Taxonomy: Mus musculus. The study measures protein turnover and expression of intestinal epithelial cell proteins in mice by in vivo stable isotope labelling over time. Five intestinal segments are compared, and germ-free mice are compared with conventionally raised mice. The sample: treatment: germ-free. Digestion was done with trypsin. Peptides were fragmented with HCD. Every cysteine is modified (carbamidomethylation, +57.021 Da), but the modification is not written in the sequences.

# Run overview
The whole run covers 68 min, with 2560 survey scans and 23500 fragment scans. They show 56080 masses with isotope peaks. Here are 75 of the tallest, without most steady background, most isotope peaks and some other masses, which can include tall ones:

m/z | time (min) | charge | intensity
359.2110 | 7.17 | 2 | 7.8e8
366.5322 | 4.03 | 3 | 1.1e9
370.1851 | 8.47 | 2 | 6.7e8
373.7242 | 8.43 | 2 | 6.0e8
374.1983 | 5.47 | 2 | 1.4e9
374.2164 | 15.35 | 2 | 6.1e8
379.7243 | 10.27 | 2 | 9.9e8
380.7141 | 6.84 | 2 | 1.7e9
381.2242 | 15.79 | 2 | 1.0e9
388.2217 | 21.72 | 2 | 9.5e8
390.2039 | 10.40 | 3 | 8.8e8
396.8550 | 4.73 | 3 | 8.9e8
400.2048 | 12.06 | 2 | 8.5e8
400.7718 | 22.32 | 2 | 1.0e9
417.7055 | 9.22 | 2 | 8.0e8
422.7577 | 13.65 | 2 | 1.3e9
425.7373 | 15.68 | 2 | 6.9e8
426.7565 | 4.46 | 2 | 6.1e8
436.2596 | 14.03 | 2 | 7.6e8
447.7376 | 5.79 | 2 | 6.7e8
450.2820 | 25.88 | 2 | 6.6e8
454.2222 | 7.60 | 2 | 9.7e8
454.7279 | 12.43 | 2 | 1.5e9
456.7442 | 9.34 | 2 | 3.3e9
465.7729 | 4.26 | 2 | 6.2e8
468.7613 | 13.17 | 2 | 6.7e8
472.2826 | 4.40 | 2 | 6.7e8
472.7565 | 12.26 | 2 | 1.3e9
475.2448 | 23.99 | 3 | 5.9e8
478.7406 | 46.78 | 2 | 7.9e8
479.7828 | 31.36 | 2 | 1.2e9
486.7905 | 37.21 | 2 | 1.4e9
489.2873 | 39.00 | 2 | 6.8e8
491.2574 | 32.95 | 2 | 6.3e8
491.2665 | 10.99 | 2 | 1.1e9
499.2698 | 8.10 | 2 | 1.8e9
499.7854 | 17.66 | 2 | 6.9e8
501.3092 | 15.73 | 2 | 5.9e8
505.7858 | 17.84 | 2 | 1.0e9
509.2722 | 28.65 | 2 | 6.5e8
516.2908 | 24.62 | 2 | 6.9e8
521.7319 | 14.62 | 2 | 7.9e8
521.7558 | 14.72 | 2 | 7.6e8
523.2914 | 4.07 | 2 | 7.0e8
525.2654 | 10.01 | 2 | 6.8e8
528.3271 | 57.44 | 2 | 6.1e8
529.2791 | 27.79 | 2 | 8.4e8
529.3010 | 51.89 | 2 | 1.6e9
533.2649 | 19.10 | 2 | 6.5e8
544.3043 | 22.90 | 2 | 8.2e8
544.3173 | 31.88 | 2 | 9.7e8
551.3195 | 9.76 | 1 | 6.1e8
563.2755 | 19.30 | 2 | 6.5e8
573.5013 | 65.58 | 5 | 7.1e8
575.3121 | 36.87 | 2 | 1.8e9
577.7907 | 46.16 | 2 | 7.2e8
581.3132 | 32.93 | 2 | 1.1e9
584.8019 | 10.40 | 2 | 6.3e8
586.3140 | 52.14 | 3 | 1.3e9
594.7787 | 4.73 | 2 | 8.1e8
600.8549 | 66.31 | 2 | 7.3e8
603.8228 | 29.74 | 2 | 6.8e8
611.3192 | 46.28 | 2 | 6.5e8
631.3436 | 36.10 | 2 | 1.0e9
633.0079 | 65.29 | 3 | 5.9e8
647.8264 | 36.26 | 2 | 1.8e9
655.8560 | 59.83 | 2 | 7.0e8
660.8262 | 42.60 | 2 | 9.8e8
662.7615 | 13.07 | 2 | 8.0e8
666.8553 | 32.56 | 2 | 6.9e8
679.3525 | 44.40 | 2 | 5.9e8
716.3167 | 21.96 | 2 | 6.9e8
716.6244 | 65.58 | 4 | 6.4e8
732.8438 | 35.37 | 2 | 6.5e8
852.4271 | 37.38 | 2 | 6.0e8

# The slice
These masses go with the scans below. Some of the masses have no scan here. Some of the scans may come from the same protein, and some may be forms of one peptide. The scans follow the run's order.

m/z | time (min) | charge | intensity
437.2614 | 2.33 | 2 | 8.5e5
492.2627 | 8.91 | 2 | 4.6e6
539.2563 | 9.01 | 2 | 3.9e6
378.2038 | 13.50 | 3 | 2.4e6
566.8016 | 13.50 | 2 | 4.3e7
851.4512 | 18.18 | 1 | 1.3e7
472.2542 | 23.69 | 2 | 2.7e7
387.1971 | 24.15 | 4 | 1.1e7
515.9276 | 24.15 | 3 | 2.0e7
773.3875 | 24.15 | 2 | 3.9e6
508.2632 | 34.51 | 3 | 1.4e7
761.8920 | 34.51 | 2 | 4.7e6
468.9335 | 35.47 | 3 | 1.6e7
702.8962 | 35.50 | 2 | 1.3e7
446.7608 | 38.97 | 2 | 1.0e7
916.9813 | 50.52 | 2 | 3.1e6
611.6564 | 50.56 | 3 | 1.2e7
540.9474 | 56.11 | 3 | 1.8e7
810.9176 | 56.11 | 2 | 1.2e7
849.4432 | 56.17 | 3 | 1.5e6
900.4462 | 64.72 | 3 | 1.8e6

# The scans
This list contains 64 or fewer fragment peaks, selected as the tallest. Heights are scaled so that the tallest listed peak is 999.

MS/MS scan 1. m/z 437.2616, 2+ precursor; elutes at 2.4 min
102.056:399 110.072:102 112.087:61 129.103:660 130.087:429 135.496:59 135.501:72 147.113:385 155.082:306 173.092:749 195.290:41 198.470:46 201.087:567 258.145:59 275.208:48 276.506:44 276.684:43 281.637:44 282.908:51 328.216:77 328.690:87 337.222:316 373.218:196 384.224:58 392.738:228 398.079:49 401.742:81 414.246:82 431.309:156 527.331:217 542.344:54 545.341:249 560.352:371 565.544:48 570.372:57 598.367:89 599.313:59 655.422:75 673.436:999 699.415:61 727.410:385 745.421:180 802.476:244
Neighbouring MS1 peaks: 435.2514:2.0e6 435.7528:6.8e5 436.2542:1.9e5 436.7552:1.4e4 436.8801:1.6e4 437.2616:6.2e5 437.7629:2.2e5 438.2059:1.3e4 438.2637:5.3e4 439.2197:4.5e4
Top candidate: AELERKK (prob. 0.99)
Source protein: Cytoplasmic dynein 1 intermediate chain 2 (Dync1i2, O88487) (or a close relative)
Fragment ions: 102.06 (E immonium), 112.09 (R-NH3 immonium), 129.10 (y1-H2O), 130.09 (y1-NH3), 147.11 (y1), 173.09 (a2), 201.09 (b2), 275.21 (y2), 328.22 (y5-H2O(2+)), 337.22 (y5(2+)), 392.74 (y6-H2O(2+)), 401.74 (y6(2+)), 414.25 (internal ERK), 431.31 (y3), 527.33 (internal LERK), 542.34 (y4-H2O), 560.35 (y4), 599.31 (b5), 655.42 (y5-H2O), 673.44 (y5), 699.42 (a6), 727.41 (b6), 802.48 (y6)

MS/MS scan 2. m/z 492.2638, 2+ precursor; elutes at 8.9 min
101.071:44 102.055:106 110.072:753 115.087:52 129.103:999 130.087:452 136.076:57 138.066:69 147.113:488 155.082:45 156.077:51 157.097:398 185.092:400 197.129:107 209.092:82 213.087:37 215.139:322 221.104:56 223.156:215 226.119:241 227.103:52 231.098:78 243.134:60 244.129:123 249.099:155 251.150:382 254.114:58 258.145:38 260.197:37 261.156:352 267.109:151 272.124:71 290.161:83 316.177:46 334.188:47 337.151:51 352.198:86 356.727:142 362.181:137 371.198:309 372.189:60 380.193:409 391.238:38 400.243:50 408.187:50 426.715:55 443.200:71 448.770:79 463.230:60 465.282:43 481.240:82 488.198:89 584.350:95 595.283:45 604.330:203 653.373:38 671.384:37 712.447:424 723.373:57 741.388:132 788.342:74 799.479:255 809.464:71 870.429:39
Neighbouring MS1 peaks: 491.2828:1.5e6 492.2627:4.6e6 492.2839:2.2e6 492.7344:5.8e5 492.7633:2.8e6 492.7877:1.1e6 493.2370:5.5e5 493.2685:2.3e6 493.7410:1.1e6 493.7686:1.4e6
Top candidate: LEHLTENK (prob. 0.90)
Source protein: Rho-associated protein kinase 1 (Rock1, P70335)
Fragment ions: 102.06 (E immonium), 110.07 (H immonium), 129.10 (y1-H2O), 130.09 (y1-NH3), 147.11 (y1), 213.09 (internal TE-H2O), 215.14 (a2), 223.16 (internal HL-CO), 231.10 (internal TE), 243.13 (b2), 244.13 (y2-NH3), 249.10 (internal EH-H2O), 251.15 (internal HL), 261.16 (y2), 267.11 (internal EH), 352.20 (a3), 371.20 (y6(2+)), 372.19 (y3-H2O), 380.19 (b3), 426.72 (y7-H2O(2+)), 481.24 (internal EHLT), 604.33 (y5), 723.37 (b6), 741.39 (y6), 870.43 (y7)

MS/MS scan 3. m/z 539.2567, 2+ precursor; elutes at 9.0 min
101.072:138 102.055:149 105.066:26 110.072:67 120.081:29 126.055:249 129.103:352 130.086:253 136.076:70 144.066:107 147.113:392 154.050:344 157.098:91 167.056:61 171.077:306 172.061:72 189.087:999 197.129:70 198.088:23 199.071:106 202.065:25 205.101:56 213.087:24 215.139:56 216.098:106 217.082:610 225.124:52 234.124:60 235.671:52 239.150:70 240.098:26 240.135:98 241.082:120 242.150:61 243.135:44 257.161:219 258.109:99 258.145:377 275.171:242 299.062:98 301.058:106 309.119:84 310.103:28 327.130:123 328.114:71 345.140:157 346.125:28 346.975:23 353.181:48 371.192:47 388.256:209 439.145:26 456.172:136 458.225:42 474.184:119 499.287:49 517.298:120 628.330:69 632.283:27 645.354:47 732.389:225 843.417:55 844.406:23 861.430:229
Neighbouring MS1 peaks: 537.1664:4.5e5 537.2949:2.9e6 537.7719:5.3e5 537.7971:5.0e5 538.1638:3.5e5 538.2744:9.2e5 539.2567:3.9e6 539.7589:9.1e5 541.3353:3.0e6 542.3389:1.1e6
Top candidate: SEESQEIQK (prob. 0.99)
Source protein: Rho-associated protein kinase 2 (Rock2, P70336)
Fragment ions: 101.07 (Q immonium), 102.06 (E immonium), 129.10 (y1-H2O), 130.09 (y1-NH3), 147.11 (y1), 189.09 (a2), 198.09 (internal SQ-H2O), 199.07 (b2-H2O), 215.14 (internal EI-CO), 216.10 (internal SQ), 217.08 (b2), 225.12 (internal EI-H2O), 240.10 (internal QE-H2O), 242.15 (internal IQ), 243.14 (internal EI), 257.16 (y2-H2O), 258.11 (internal QE), 258.15 (y2-NH3), 275.17 (y2), 327.13 (internal ESQ-H2O), 328.11 (b3-H2O), 345.14 (internal ESQ), 346.13 (b3), 353.18 (internal QEI-H2O), 371.19 (internal QEI), 388.26 (y3), 458.23 (internal SQEI), 474.18 (internal EESQ), 499.29 (y4-H2O), 517.30 (y4), 628.33 (y5-NH3), 645.35 (y5), 732.39 (y6), 843.42 (y7-H2O), 844.41 (y7-NH3), 861.43 (y7)

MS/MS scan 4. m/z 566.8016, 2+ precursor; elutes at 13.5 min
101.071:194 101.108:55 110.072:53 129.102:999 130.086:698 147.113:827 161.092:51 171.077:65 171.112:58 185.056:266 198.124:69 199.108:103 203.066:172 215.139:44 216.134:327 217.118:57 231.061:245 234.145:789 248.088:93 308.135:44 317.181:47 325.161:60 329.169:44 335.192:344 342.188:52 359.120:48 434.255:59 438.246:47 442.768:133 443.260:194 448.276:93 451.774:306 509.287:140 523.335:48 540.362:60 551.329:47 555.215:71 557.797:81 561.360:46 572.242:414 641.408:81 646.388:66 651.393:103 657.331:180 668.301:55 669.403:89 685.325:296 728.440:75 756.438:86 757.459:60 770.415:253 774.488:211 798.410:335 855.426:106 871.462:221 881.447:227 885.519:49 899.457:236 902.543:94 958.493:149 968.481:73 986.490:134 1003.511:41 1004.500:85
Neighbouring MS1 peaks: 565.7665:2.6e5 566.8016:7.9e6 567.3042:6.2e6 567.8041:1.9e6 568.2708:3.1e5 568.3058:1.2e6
Top candidate: DDQGRILTSK (prob. 0.99)
Source protein: Aldose reductase-related protein 2 (Akr1b8, P45377)
Fragment ions: 101.07 (Q immonium), 101.11 (K immonium), 129.10 (y1-H2O), 130.09 (y1-NH3), 147.11 (y1), 203.07 (a2), 215.14 (internal LT), 216.13 (y2-H2O), 217.12 (y2-NH3), 231.06 (b2), 234.15 (y2), 317.18 (y3-H2O), 335.19 (y3), 342.19 (internal QGR), 359.12 (b3), 442.77 (y8-H2O(2+)), 443.26 (y8-NH3(2+)), 448.28 (y4), 451.77 (y8(2+)), 509.29 (y9(2+)), 555.22 (b5-NH3), 557.80 (parent-H2O(2+)), 561.36 (y5), 572.24 (b5), 657.33 (a6), 668.30 (b6-NH3), 685.33 (b6), 757.46 (y7-NH3), 770.42 (a7), 774.49 (y7), 798.41 (b7), 871.46 (a8), 881.45 (b8-H2O), 885.52 (y8-NH3), 899.46 (b8), 902.54 (y8), 958.49 (a9), 968.48 (b9-H2O), 986.49 (b9)

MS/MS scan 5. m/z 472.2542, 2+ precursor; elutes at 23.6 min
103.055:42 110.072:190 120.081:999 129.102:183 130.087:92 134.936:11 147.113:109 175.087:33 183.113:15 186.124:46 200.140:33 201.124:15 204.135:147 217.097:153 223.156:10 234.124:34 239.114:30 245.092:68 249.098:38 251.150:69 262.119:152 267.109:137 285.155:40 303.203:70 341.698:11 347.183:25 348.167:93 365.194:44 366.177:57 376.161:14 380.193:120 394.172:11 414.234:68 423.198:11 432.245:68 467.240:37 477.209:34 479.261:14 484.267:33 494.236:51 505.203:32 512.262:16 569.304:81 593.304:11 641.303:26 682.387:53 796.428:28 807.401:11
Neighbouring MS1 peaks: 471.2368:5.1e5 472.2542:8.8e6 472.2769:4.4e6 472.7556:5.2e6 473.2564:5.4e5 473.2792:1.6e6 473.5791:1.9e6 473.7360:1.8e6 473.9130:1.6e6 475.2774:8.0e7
Top candidate: FNLHEVGK (prob. 0.99)
Source protein: Glyoxalase domain-containing protein 5 (Glod5, Q9D8I3)
Fragment ions: 110.07 (H immonium), 120.08 (F immonium), 129.10 (y1-H2O), 130.09 (y1-NH3), 147.11 (y1), 186.12 (y2-H2O), 204.14 (y2), 223.16 (internal LH-CO), 234.12 (a2), 239.11 (internal HE-CO), 245.09 (b2-NH3), 249.10 (internal HE-H2O), 251.15 (internal LH), 262.12 (b2), 267.11 (internal HE), 285.16 (y5(2+)), 303.20 (y3), 341.70 (y6(2+)), 348.17 (internal HEV-H2O), 365.19 (internal NLH), 366.18 (internal HEV), 380.19 (internal LHE), 414.23 (y4-H2O), 423.20 (internal HEVG), 432.25 (y4), 479.26 (internal LHEV), 484.27 (a4), 494.24 (internal NLHE), 512.26 (b4), 569.30 (y5), 641.30 (b5), 682.39 (y6), 796.43 (y7)

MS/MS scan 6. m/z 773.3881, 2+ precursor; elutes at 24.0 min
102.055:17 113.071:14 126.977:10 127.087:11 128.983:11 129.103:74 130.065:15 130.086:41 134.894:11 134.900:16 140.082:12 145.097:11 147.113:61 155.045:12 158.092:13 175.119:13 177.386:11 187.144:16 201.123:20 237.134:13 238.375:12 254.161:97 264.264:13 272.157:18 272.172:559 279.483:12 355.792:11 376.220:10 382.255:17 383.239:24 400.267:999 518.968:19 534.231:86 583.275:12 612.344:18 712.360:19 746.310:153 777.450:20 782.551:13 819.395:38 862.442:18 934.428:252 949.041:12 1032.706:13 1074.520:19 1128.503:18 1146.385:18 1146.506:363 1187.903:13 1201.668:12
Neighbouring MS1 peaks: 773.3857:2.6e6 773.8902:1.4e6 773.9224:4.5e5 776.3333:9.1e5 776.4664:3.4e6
Top candidate: LTADFRDDPDPRK (prob. 0.90)
Source protein: Aspartate aminotransferase, cytoplasmic (Got1, P05201)
Fragment ions: 129.10 (y1-H2O), 130.09 (y1-NH3), 147.11 (y1), 187.14 (a2), 254.16 (internal PR), 382.26 (y3-H2O), 383.24 (y3-NH3), 400.27 (y3), 534.23 (internal DFRD), 612.34 (y5), 819.40 (b7), 934.43 (b8), 1128.50 (b10-H2O), 1146.51 (b10)

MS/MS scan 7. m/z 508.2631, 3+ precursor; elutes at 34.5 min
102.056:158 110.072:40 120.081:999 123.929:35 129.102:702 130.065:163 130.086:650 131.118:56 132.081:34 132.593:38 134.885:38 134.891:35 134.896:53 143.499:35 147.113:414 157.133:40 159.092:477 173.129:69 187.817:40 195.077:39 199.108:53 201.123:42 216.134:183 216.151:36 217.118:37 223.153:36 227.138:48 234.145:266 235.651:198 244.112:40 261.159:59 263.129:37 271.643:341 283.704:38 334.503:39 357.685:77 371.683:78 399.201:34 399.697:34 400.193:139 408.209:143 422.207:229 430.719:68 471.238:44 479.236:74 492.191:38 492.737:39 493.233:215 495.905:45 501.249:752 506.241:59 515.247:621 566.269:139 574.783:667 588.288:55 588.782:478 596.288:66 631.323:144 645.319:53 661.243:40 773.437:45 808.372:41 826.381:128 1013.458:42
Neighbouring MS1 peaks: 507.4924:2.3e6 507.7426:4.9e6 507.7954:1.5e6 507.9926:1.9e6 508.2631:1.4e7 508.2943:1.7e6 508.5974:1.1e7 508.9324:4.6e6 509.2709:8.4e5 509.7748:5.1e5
Top candidate: NRRDAETWFLSK (prob. 0.99)
Source protein: Keratin, type I cytoskeletal 16 (KRT16, P08779, Homo sapiens) (or a close relative), a common contaminant
Fragment ions: 102.06 (E immonium), 120.08 (F immonium), 129.10 (y1-H2O), 130.09 (y1-NH3), 147.11 (y1), 159.09 (W immonium), 173.13 (internal LS-CO), 201.12 (internal LS), 216.13 (y2-H2O), 217.12 (y2-NH3), 234.15 (y2), 261.16 (internal FL), 263.13 (b4-NH3(2+)), 271.64 (b4(2+)), 371.68 (b6(2+)), 422.21 (b7(2+)), 506.24 (b8-H2O(2+)), 515.25 (b8(2+)), 588.78 (b9(2+)), 596.29 (b5-NH3), 645.32 (b10(2+)), 826.38 (b7-NH3)

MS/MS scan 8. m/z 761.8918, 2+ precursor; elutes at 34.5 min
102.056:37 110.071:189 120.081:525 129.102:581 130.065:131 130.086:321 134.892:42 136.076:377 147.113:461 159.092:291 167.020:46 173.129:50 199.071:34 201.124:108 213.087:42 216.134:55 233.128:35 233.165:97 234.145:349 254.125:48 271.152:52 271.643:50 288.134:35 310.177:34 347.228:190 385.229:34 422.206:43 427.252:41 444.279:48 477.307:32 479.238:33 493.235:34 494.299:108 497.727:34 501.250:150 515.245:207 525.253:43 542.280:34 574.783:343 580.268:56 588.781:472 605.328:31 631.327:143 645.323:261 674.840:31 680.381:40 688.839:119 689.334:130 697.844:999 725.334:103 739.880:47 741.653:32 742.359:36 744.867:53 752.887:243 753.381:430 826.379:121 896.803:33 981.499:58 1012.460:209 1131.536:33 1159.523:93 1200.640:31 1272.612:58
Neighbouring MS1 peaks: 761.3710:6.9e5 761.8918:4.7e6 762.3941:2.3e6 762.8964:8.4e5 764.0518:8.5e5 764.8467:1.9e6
Same neutral mass as scan 7, at another charge and at about the same time. The peaks in common include that scan's b7(2+), b8(2+), b9(2+), b10(2+), y1 and y2.
Top candidate: NRRDAETWFLSK (prob. 0.99)
Source protein: Keratin, type I cytoskeletal 16 (KRT16, P08779, Homo sapiens) (or a close relative), a common contaminant
Fragment ions: 102.06 (E immonium), 120.08 (F immonium), 129.10 (y1-H2O), 130.09 (y1-NH3), 147.11 (y1), 159.09 (W immonium), 173.13 (internal LS-CO), 201.12 (internal LS), 216.13 (y2-H2O), 234.15 (y2), 254.13 (b2-NH3), 271.15 (b2), 288.13 (internal TW), 347.23 (y3), 422.21 (b7(2+)), 427.25 (b3), 494.30 (y4), 515.25 (b8(2+)), 525.25 (b4-NH3), 542.28 (b4), 580.27 (b9-NH3(2+)), 588.78 (b9(2+)), 645.32 (b10(2+)), 680.38 (y5), 688.84 (b11(2+)), 725.33 (b6-NH3), 742.36 (b6), 752.89 (parent-H2O(2+)), 753.38 (parent-NH3(2+)), 826.38 (b7-NH3), 981.50 (y8), 1012.46 (b8-NH3), 1159.52 (b9-NH3), 1272.61 (b10-NH3)

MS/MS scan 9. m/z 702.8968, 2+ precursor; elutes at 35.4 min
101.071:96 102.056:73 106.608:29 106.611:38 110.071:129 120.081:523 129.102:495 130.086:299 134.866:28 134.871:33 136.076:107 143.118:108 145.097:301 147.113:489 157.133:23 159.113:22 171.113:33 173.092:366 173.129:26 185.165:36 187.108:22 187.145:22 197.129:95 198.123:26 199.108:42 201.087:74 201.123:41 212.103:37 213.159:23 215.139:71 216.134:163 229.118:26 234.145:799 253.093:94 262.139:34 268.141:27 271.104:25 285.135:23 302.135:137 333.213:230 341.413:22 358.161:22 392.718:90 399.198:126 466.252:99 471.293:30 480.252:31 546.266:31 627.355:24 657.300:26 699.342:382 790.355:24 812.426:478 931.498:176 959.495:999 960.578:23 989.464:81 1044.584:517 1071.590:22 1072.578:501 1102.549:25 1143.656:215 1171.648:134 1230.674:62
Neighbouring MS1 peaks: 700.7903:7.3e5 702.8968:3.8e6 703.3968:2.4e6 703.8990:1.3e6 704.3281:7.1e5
Top candidate: AVQREDLFIVSK (prob. 0.99)
Source protein: Aldose reductase-related protein 2 (Akr1b8, P45377)
Fragment ions: 101.07 (Q immonium), 102.06 (E immonium), 120.08 (F immonium), 129.10 (y1-H2O), 130.09 (y1-NH3), 143.12 (a2), 147.11 (y1), 159.11 (internal VS-CO), 171.11 (b2), 185.17 (internal IV-CO), 187.11 (internal VS), 201.12 (internal DL-CO), 213.16 (internal IV), 216.13 (y2-H2O), 229.12 (internal DL), 234.15 (y2), 333.21 (y3), 358.16 (internal EDL), 480.25 (b8(2+)), 699.34 (b6), 812.43 (b7), 931.50 (a8), 959.50 (b8), 1044.58 (a9), 1072.58 (b9), 1143.66 (a10), 1171.65 (b10)
Likely co-fragmented peptide: TAELSLDQFHDK, 2+, precursor 702.34. Ions: 173.09 (b2), 262.14 (y2), 302.14 (b3), 399.20 (y3), 546.27 (y4), 989.46 (y8), 1102.55 (y9)

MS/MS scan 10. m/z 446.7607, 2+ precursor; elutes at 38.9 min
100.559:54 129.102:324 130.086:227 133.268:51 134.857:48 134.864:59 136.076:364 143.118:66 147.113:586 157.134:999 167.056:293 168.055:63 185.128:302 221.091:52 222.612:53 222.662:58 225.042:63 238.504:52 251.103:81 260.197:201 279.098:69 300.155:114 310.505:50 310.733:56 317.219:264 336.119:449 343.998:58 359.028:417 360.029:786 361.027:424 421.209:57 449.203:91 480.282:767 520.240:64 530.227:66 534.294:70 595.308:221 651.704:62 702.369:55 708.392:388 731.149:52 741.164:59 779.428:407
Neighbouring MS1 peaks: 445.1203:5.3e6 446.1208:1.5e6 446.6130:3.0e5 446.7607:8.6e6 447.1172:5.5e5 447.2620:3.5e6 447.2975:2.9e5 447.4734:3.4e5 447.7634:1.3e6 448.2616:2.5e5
Top candidate: LALDYGIK (prob. 0.50); or LAIDYGIK (prob. 0.50)
The sequence fits with Ile and with Leu.
Source protein: Ras-related protein Rab-8A (Rab8a, P55258) (or a close relative)
Fragment ions (first sequence): 129.10 (y1-H2O), 130.09 (y1-NH3), 136.08 (Y immonium), 147.11 (y1), 157.13 (a2), 185.13 (b2), 221.09 (internal YG), 251.10 (internal DY-CO), 260.20 (y2), 279.10 (internal DY), 300.16 (internal ALD), 317.22 (y3), 336.12 (internal DYG), 449.20 (internal LDYG), 480.28 (y4), 595.31 (y5), 708.39 (y6), 779.43 (y7)

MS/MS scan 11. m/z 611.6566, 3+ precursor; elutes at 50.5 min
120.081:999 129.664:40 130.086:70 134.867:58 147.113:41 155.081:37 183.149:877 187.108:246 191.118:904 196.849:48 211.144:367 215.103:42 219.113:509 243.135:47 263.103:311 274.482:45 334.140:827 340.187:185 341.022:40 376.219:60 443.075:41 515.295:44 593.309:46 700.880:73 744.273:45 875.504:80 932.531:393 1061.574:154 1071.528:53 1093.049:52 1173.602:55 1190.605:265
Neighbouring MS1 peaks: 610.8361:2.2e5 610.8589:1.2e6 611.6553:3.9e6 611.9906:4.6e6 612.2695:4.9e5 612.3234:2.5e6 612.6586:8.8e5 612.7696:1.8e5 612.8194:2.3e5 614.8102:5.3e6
Top candidate: AFDVPIEEGPVFRTGAK (prob. 0.99)
Source protein: Glyoxalase domain-containing protein 5 (Glod5, Q9D8I3)
Fragment ions: 120.08 (F immonium), 130.09 (y1-NH3), 147.11 (y1), 155.08 (internal GP), 183.15 (internal PI-CO), 187.11 (internal DV-CO), 191.12 (a2), 211.14 (internal PI), 215.10 (internal DV), 219.11 (b2), 243.14 (internal IE), 263.10 (internal FD), 334.14 (b3), 340.19 (internal PIE), 376.22 (y4), 515.30 (y5-NH3), 700.88 (y13(2+)), 875.50 (y8), 932.53 (y9), 1061.57 (y10)

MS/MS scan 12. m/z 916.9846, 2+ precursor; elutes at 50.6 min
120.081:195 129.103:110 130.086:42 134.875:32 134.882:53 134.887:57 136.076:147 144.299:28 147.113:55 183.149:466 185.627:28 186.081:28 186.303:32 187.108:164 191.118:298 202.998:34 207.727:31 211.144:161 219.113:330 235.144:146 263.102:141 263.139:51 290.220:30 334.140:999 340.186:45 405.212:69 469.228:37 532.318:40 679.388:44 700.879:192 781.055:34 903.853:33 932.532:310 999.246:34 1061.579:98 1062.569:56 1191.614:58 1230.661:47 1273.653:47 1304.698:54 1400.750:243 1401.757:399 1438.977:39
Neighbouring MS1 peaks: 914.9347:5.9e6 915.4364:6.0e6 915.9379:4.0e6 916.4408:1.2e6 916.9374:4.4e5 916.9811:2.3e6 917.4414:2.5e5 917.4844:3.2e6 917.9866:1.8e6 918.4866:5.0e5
The same neutral mass as scan 11, at another charge and at about the same time. The peaks in common include scan 11's b2, b3, y1, y9, y10 and y13(2+).
Top candidate: AFDVPIEEGPVFRTGAK (prob. 0.99)
Source protein: Glyoxalase domain-containing protein 5 (Glod5, Q9D8I3)
Fragment ions: 120.08 (F immonium), 129.10 (y1-H2O), 130.09 (y1-NH3), 147.11 (y1), 183.15 (internal PI-CO), 191.12 (a2), 211.14 (internal PI), 219.11 (b2), 263.10 (internal FD), 334.14 (b3), 340.19 (internal PIE), 469.23 (internal PIEE), 532.32 (y5), 679.39 (y6), 700.88 (y13(2+)), 932.53 (y9), 1061.58 (y10), 1400.75 (y13), 1401.76 (y13 iso1)

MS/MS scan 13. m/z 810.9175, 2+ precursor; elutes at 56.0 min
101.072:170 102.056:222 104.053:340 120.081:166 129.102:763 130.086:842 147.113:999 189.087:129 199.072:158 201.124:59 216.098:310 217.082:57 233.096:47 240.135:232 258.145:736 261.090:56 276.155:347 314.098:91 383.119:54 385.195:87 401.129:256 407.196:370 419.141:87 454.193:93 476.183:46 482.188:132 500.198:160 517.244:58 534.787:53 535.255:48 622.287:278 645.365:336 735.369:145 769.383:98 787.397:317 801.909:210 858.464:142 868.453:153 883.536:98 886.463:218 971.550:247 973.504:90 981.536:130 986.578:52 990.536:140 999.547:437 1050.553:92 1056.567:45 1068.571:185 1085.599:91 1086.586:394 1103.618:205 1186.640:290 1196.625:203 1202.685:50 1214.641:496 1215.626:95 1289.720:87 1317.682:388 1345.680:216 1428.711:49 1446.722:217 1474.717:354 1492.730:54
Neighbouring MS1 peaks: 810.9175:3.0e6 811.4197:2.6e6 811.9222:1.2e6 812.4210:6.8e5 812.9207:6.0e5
Top candidate: ESDSVLRVLSQMEK (prob. 0.99)
Source protein: Aspartate aminotransferase, cytoplasmic (Got1, P05201)
Fragment ions: 101.07 (Q immonium), 102.06 (a1), 104.05 (M immonium), 129.10 (y1-H2O), 130.09 (y1-NH3), 147.11 (y1), 189.09 (a2), 199.07 (b2-H2O), 201.12 (internal LS), 216.10 (internal SQ), 217.08 (b2), 233.10 (internal ME-CO), 258.15 (y2-H2O), 261.09 (internal ME), 276.16 (y2), 314.10 (b3-H2O), 385.20 (b7-H2O(2+)), 401.13 (b4-H2O), 407.20 (y3), 419.14 (b4), 476.18 (internal SQME), 500.20 (b5-H2O), 517.24 (y4-H2O), 534.79 (b10-H2O(2+)), 535.26 (y4), 622.29 (y5), 645.37 (y11(2+)), 735.37 (y6), 769.38 (b7-H2O), 787.40 (b7), 801.91 (parent-H2O(2+)), 858.46 (a8), 868.45 (b8-H2O), 886.46 (b8), 971.55 (a9), 973.50 (y8-NH3), 981.54 (b9-H2O), 990.54 (y8), 999.55 (b9), 1068.57 (b10-H2O), 1086.59 (b10), 1103.62 (y9), 1186.64 (a11), 1196.63 (b11-H2O), 1202.69 (y10), 1214.64 (b11), 1289.72 (y11), 1317.68 (a12), 1345.68 (b12), 1446.72 (a13), 1474.72 (b13)

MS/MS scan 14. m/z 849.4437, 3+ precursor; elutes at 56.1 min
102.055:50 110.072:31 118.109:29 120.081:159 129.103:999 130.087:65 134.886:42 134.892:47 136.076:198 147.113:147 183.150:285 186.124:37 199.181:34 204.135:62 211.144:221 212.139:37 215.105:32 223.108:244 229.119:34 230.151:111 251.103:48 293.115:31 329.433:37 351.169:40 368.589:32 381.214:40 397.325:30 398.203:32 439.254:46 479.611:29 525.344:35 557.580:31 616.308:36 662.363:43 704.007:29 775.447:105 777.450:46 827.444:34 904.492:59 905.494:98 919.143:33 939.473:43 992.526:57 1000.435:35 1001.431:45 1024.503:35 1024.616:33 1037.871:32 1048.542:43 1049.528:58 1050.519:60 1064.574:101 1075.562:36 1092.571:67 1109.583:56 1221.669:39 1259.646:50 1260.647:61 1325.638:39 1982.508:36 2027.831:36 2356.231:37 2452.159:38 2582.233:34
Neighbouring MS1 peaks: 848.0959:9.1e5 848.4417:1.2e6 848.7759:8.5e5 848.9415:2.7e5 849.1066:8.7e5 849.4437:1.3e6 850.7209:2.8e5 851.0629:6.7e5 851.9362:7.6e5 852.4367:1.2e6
Top candidate: KKSNLM(ox)MSLFEPGPEPLQWLGK (prob. 0.25); or KKSNLMM(ox)SLFEPGPEPLQWLGK (prob. 0.25)
Too few site-determining ions to place the modification firmly.
Source protein: Integrator complex subunit 14 beta-barrel domain-containing protein (6330549D23Rik, Q8CCV6), if the peptide is right
Fragment ions (first sequence): 102.06 (E immonium), 120.08 (F immonium), 129.10 (b2(2+)), 130.09 (y1-NH3), 147.11 (y1), 186.12 (y2-H2O), 204.14 (y2), 1221.67 (y11)

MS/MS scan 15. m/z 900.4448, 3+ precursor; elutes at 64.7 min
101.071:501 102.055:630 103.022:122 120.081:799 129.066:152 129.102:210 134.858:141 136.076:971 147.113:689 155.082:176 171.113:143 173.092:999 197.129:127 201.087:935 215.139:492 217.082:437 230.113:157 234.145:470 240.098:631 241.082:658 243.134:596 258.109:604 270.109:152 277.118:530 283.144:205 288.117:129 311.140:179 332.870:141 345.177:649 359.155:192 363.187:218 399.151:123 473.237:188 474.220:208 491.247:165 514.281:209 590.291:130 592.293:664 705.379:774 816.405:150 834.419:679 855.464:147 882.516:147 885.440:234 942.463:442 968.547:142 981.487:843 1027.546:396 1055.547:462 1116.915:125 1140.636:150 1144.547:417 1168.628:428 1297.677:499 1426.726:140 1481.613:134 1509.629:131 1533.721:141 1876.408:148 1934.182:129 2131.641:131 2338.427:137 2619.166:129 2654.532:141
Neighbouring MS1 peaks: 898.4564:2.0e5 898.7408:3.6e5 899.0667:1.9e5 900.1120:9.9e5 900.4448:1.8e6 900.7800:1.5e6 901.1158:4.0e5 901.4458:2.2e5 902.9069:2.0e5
Top candidate: AESEQLARGILEEQYFELTQESK as its M+1 isotope (prob. 0.98)
Source protein: Rho-associated protein kinase 1 (Rock1, P70335)
Fragment ions: 101.07 (Q immonium), 102.06 (E immonium), 120.08 (F immonium), 129.10 (y1-H2O), 136.08 (Y immonium), 147.11 (y1), 171.11 (internal GI), 173.09 (a2), 197.13 (internal LT-H2O), 201.09 (b2), 215.14 (internal LT), 217.08 (internal ES), 230.11 (internal TQ), 234.15 (y2), 240.10 (internal EQ-H2O), 243.13 (internal LE), 258.11 (internal EQ), 270.11 (b3-H2O), 277.12 (internal FE), 283.14 (internal YF-CO), 288.12 (b3), 311.14 (internal YF), 345.18 (y3-H2O), 359.16 (internal TQE), 363.19 (y3), 399.15 (b4-H2O), 473.24 (y4-H2O), 474.22 (y4-NH3), 491.25 (y4), 592.29 (y5), 705.38 (y6), 816.41 (y7-H2O), 834.42 (y7), 885.44 (b8), 942.46 (b9), 981.49 (y8), 1027.55 (a10), 1055.55 (b10), 1140.64 (a11), 1144.55 (y9), 1168.63 (b11), 1297.68 (b12), 1426.73 (b13)

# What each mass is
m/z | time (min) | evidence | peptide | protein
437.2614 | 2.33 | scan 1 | AELERKK | Dync1i2 (or a close relative)
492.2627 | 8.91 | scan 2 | LEHLTENK | Rock1
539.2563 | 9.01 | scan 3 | SEESQEIQK | Rock2
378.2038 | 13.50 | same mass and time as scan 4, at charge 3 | DDQGRILTSK | Akr1b8
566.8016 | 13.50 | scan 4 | DDQGRILTSK | Akr1b8
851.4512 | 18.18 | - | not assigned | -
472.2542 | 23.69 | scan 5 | FNLHEVGK | Glod5
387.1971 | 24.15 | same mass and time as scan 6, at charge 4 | LTADFRDDPDPRK | Got1
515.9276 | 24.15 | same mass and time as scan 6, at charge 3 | LTADFRDDPDPRK | Got1
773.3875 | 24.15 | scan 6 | LTADFRDDPDPRK | Got1
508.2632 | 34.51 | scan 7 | NRRDAETWFLSK | KRT16 of Homo sapiens (or a close relative), a contaminant
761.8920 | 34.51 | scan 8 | NRRDAETWFLSK | KRT16 of Homo sapiens (or a close relative), a contaminant
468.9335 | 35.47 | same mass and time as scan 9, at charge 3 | AVQREDLFIVSK | Akr1b8
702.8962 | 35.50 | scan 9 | AVQREDLFIVSK | Akr1b8
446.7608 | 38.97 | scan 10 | LALDYGIK (I or L uncertain) | Rab8a (or a close relative)
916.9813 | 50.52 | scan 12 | AFDVPIEEGPVFRTGAK | Glod5
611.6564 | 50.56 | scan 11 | AFDVPIEEGPVFRTGAK | Glod5
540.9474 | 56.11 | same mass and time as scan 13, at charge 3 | ESDSVLRVLSQMEK | Got1
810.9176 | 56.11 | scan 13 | ESDSVLRVLSQMEK | Got1
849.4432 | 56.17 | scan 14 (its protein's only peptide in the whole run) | KKSNLM(ox)MSLFEPGPEPLQWLGK (only a guess) | Integrator complex subunit 14 beta-barrel domain-containing protein (Q8CCV6), if the peptide is right (rests on one peptide)
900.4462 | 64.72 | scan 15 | AESEQLARGILEEQYFELTQESK as its M+1 isotope | Rock1

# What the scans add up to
- Scans 2 and 15: 2 peptides of Rho-associated protein kinase 1 (Rock1, P70335). These scans cover residues 755-762 and 899-921 of its 1354 residues.
- Scans 4 and 9: 2 peptides of Aldose reductase-related protein 2 (Akr1b8, P45377). These scans cover residues 67-78 and 126-135 of its 316 residues.
- Scans 5, 11 and 12: 2 peptides of Glyoxalase domain-containing protein 5 (Glod5, Q9D8I3). These scans cover residues 68-75 and 108-124 of its 148 residues.
- Scans 6 and 13: 2 peptides of Aspartate aminotransferase, cytoplasmic (Got1, P05201). These scans cover residues 21-33 and 277-290 of its 413 residues.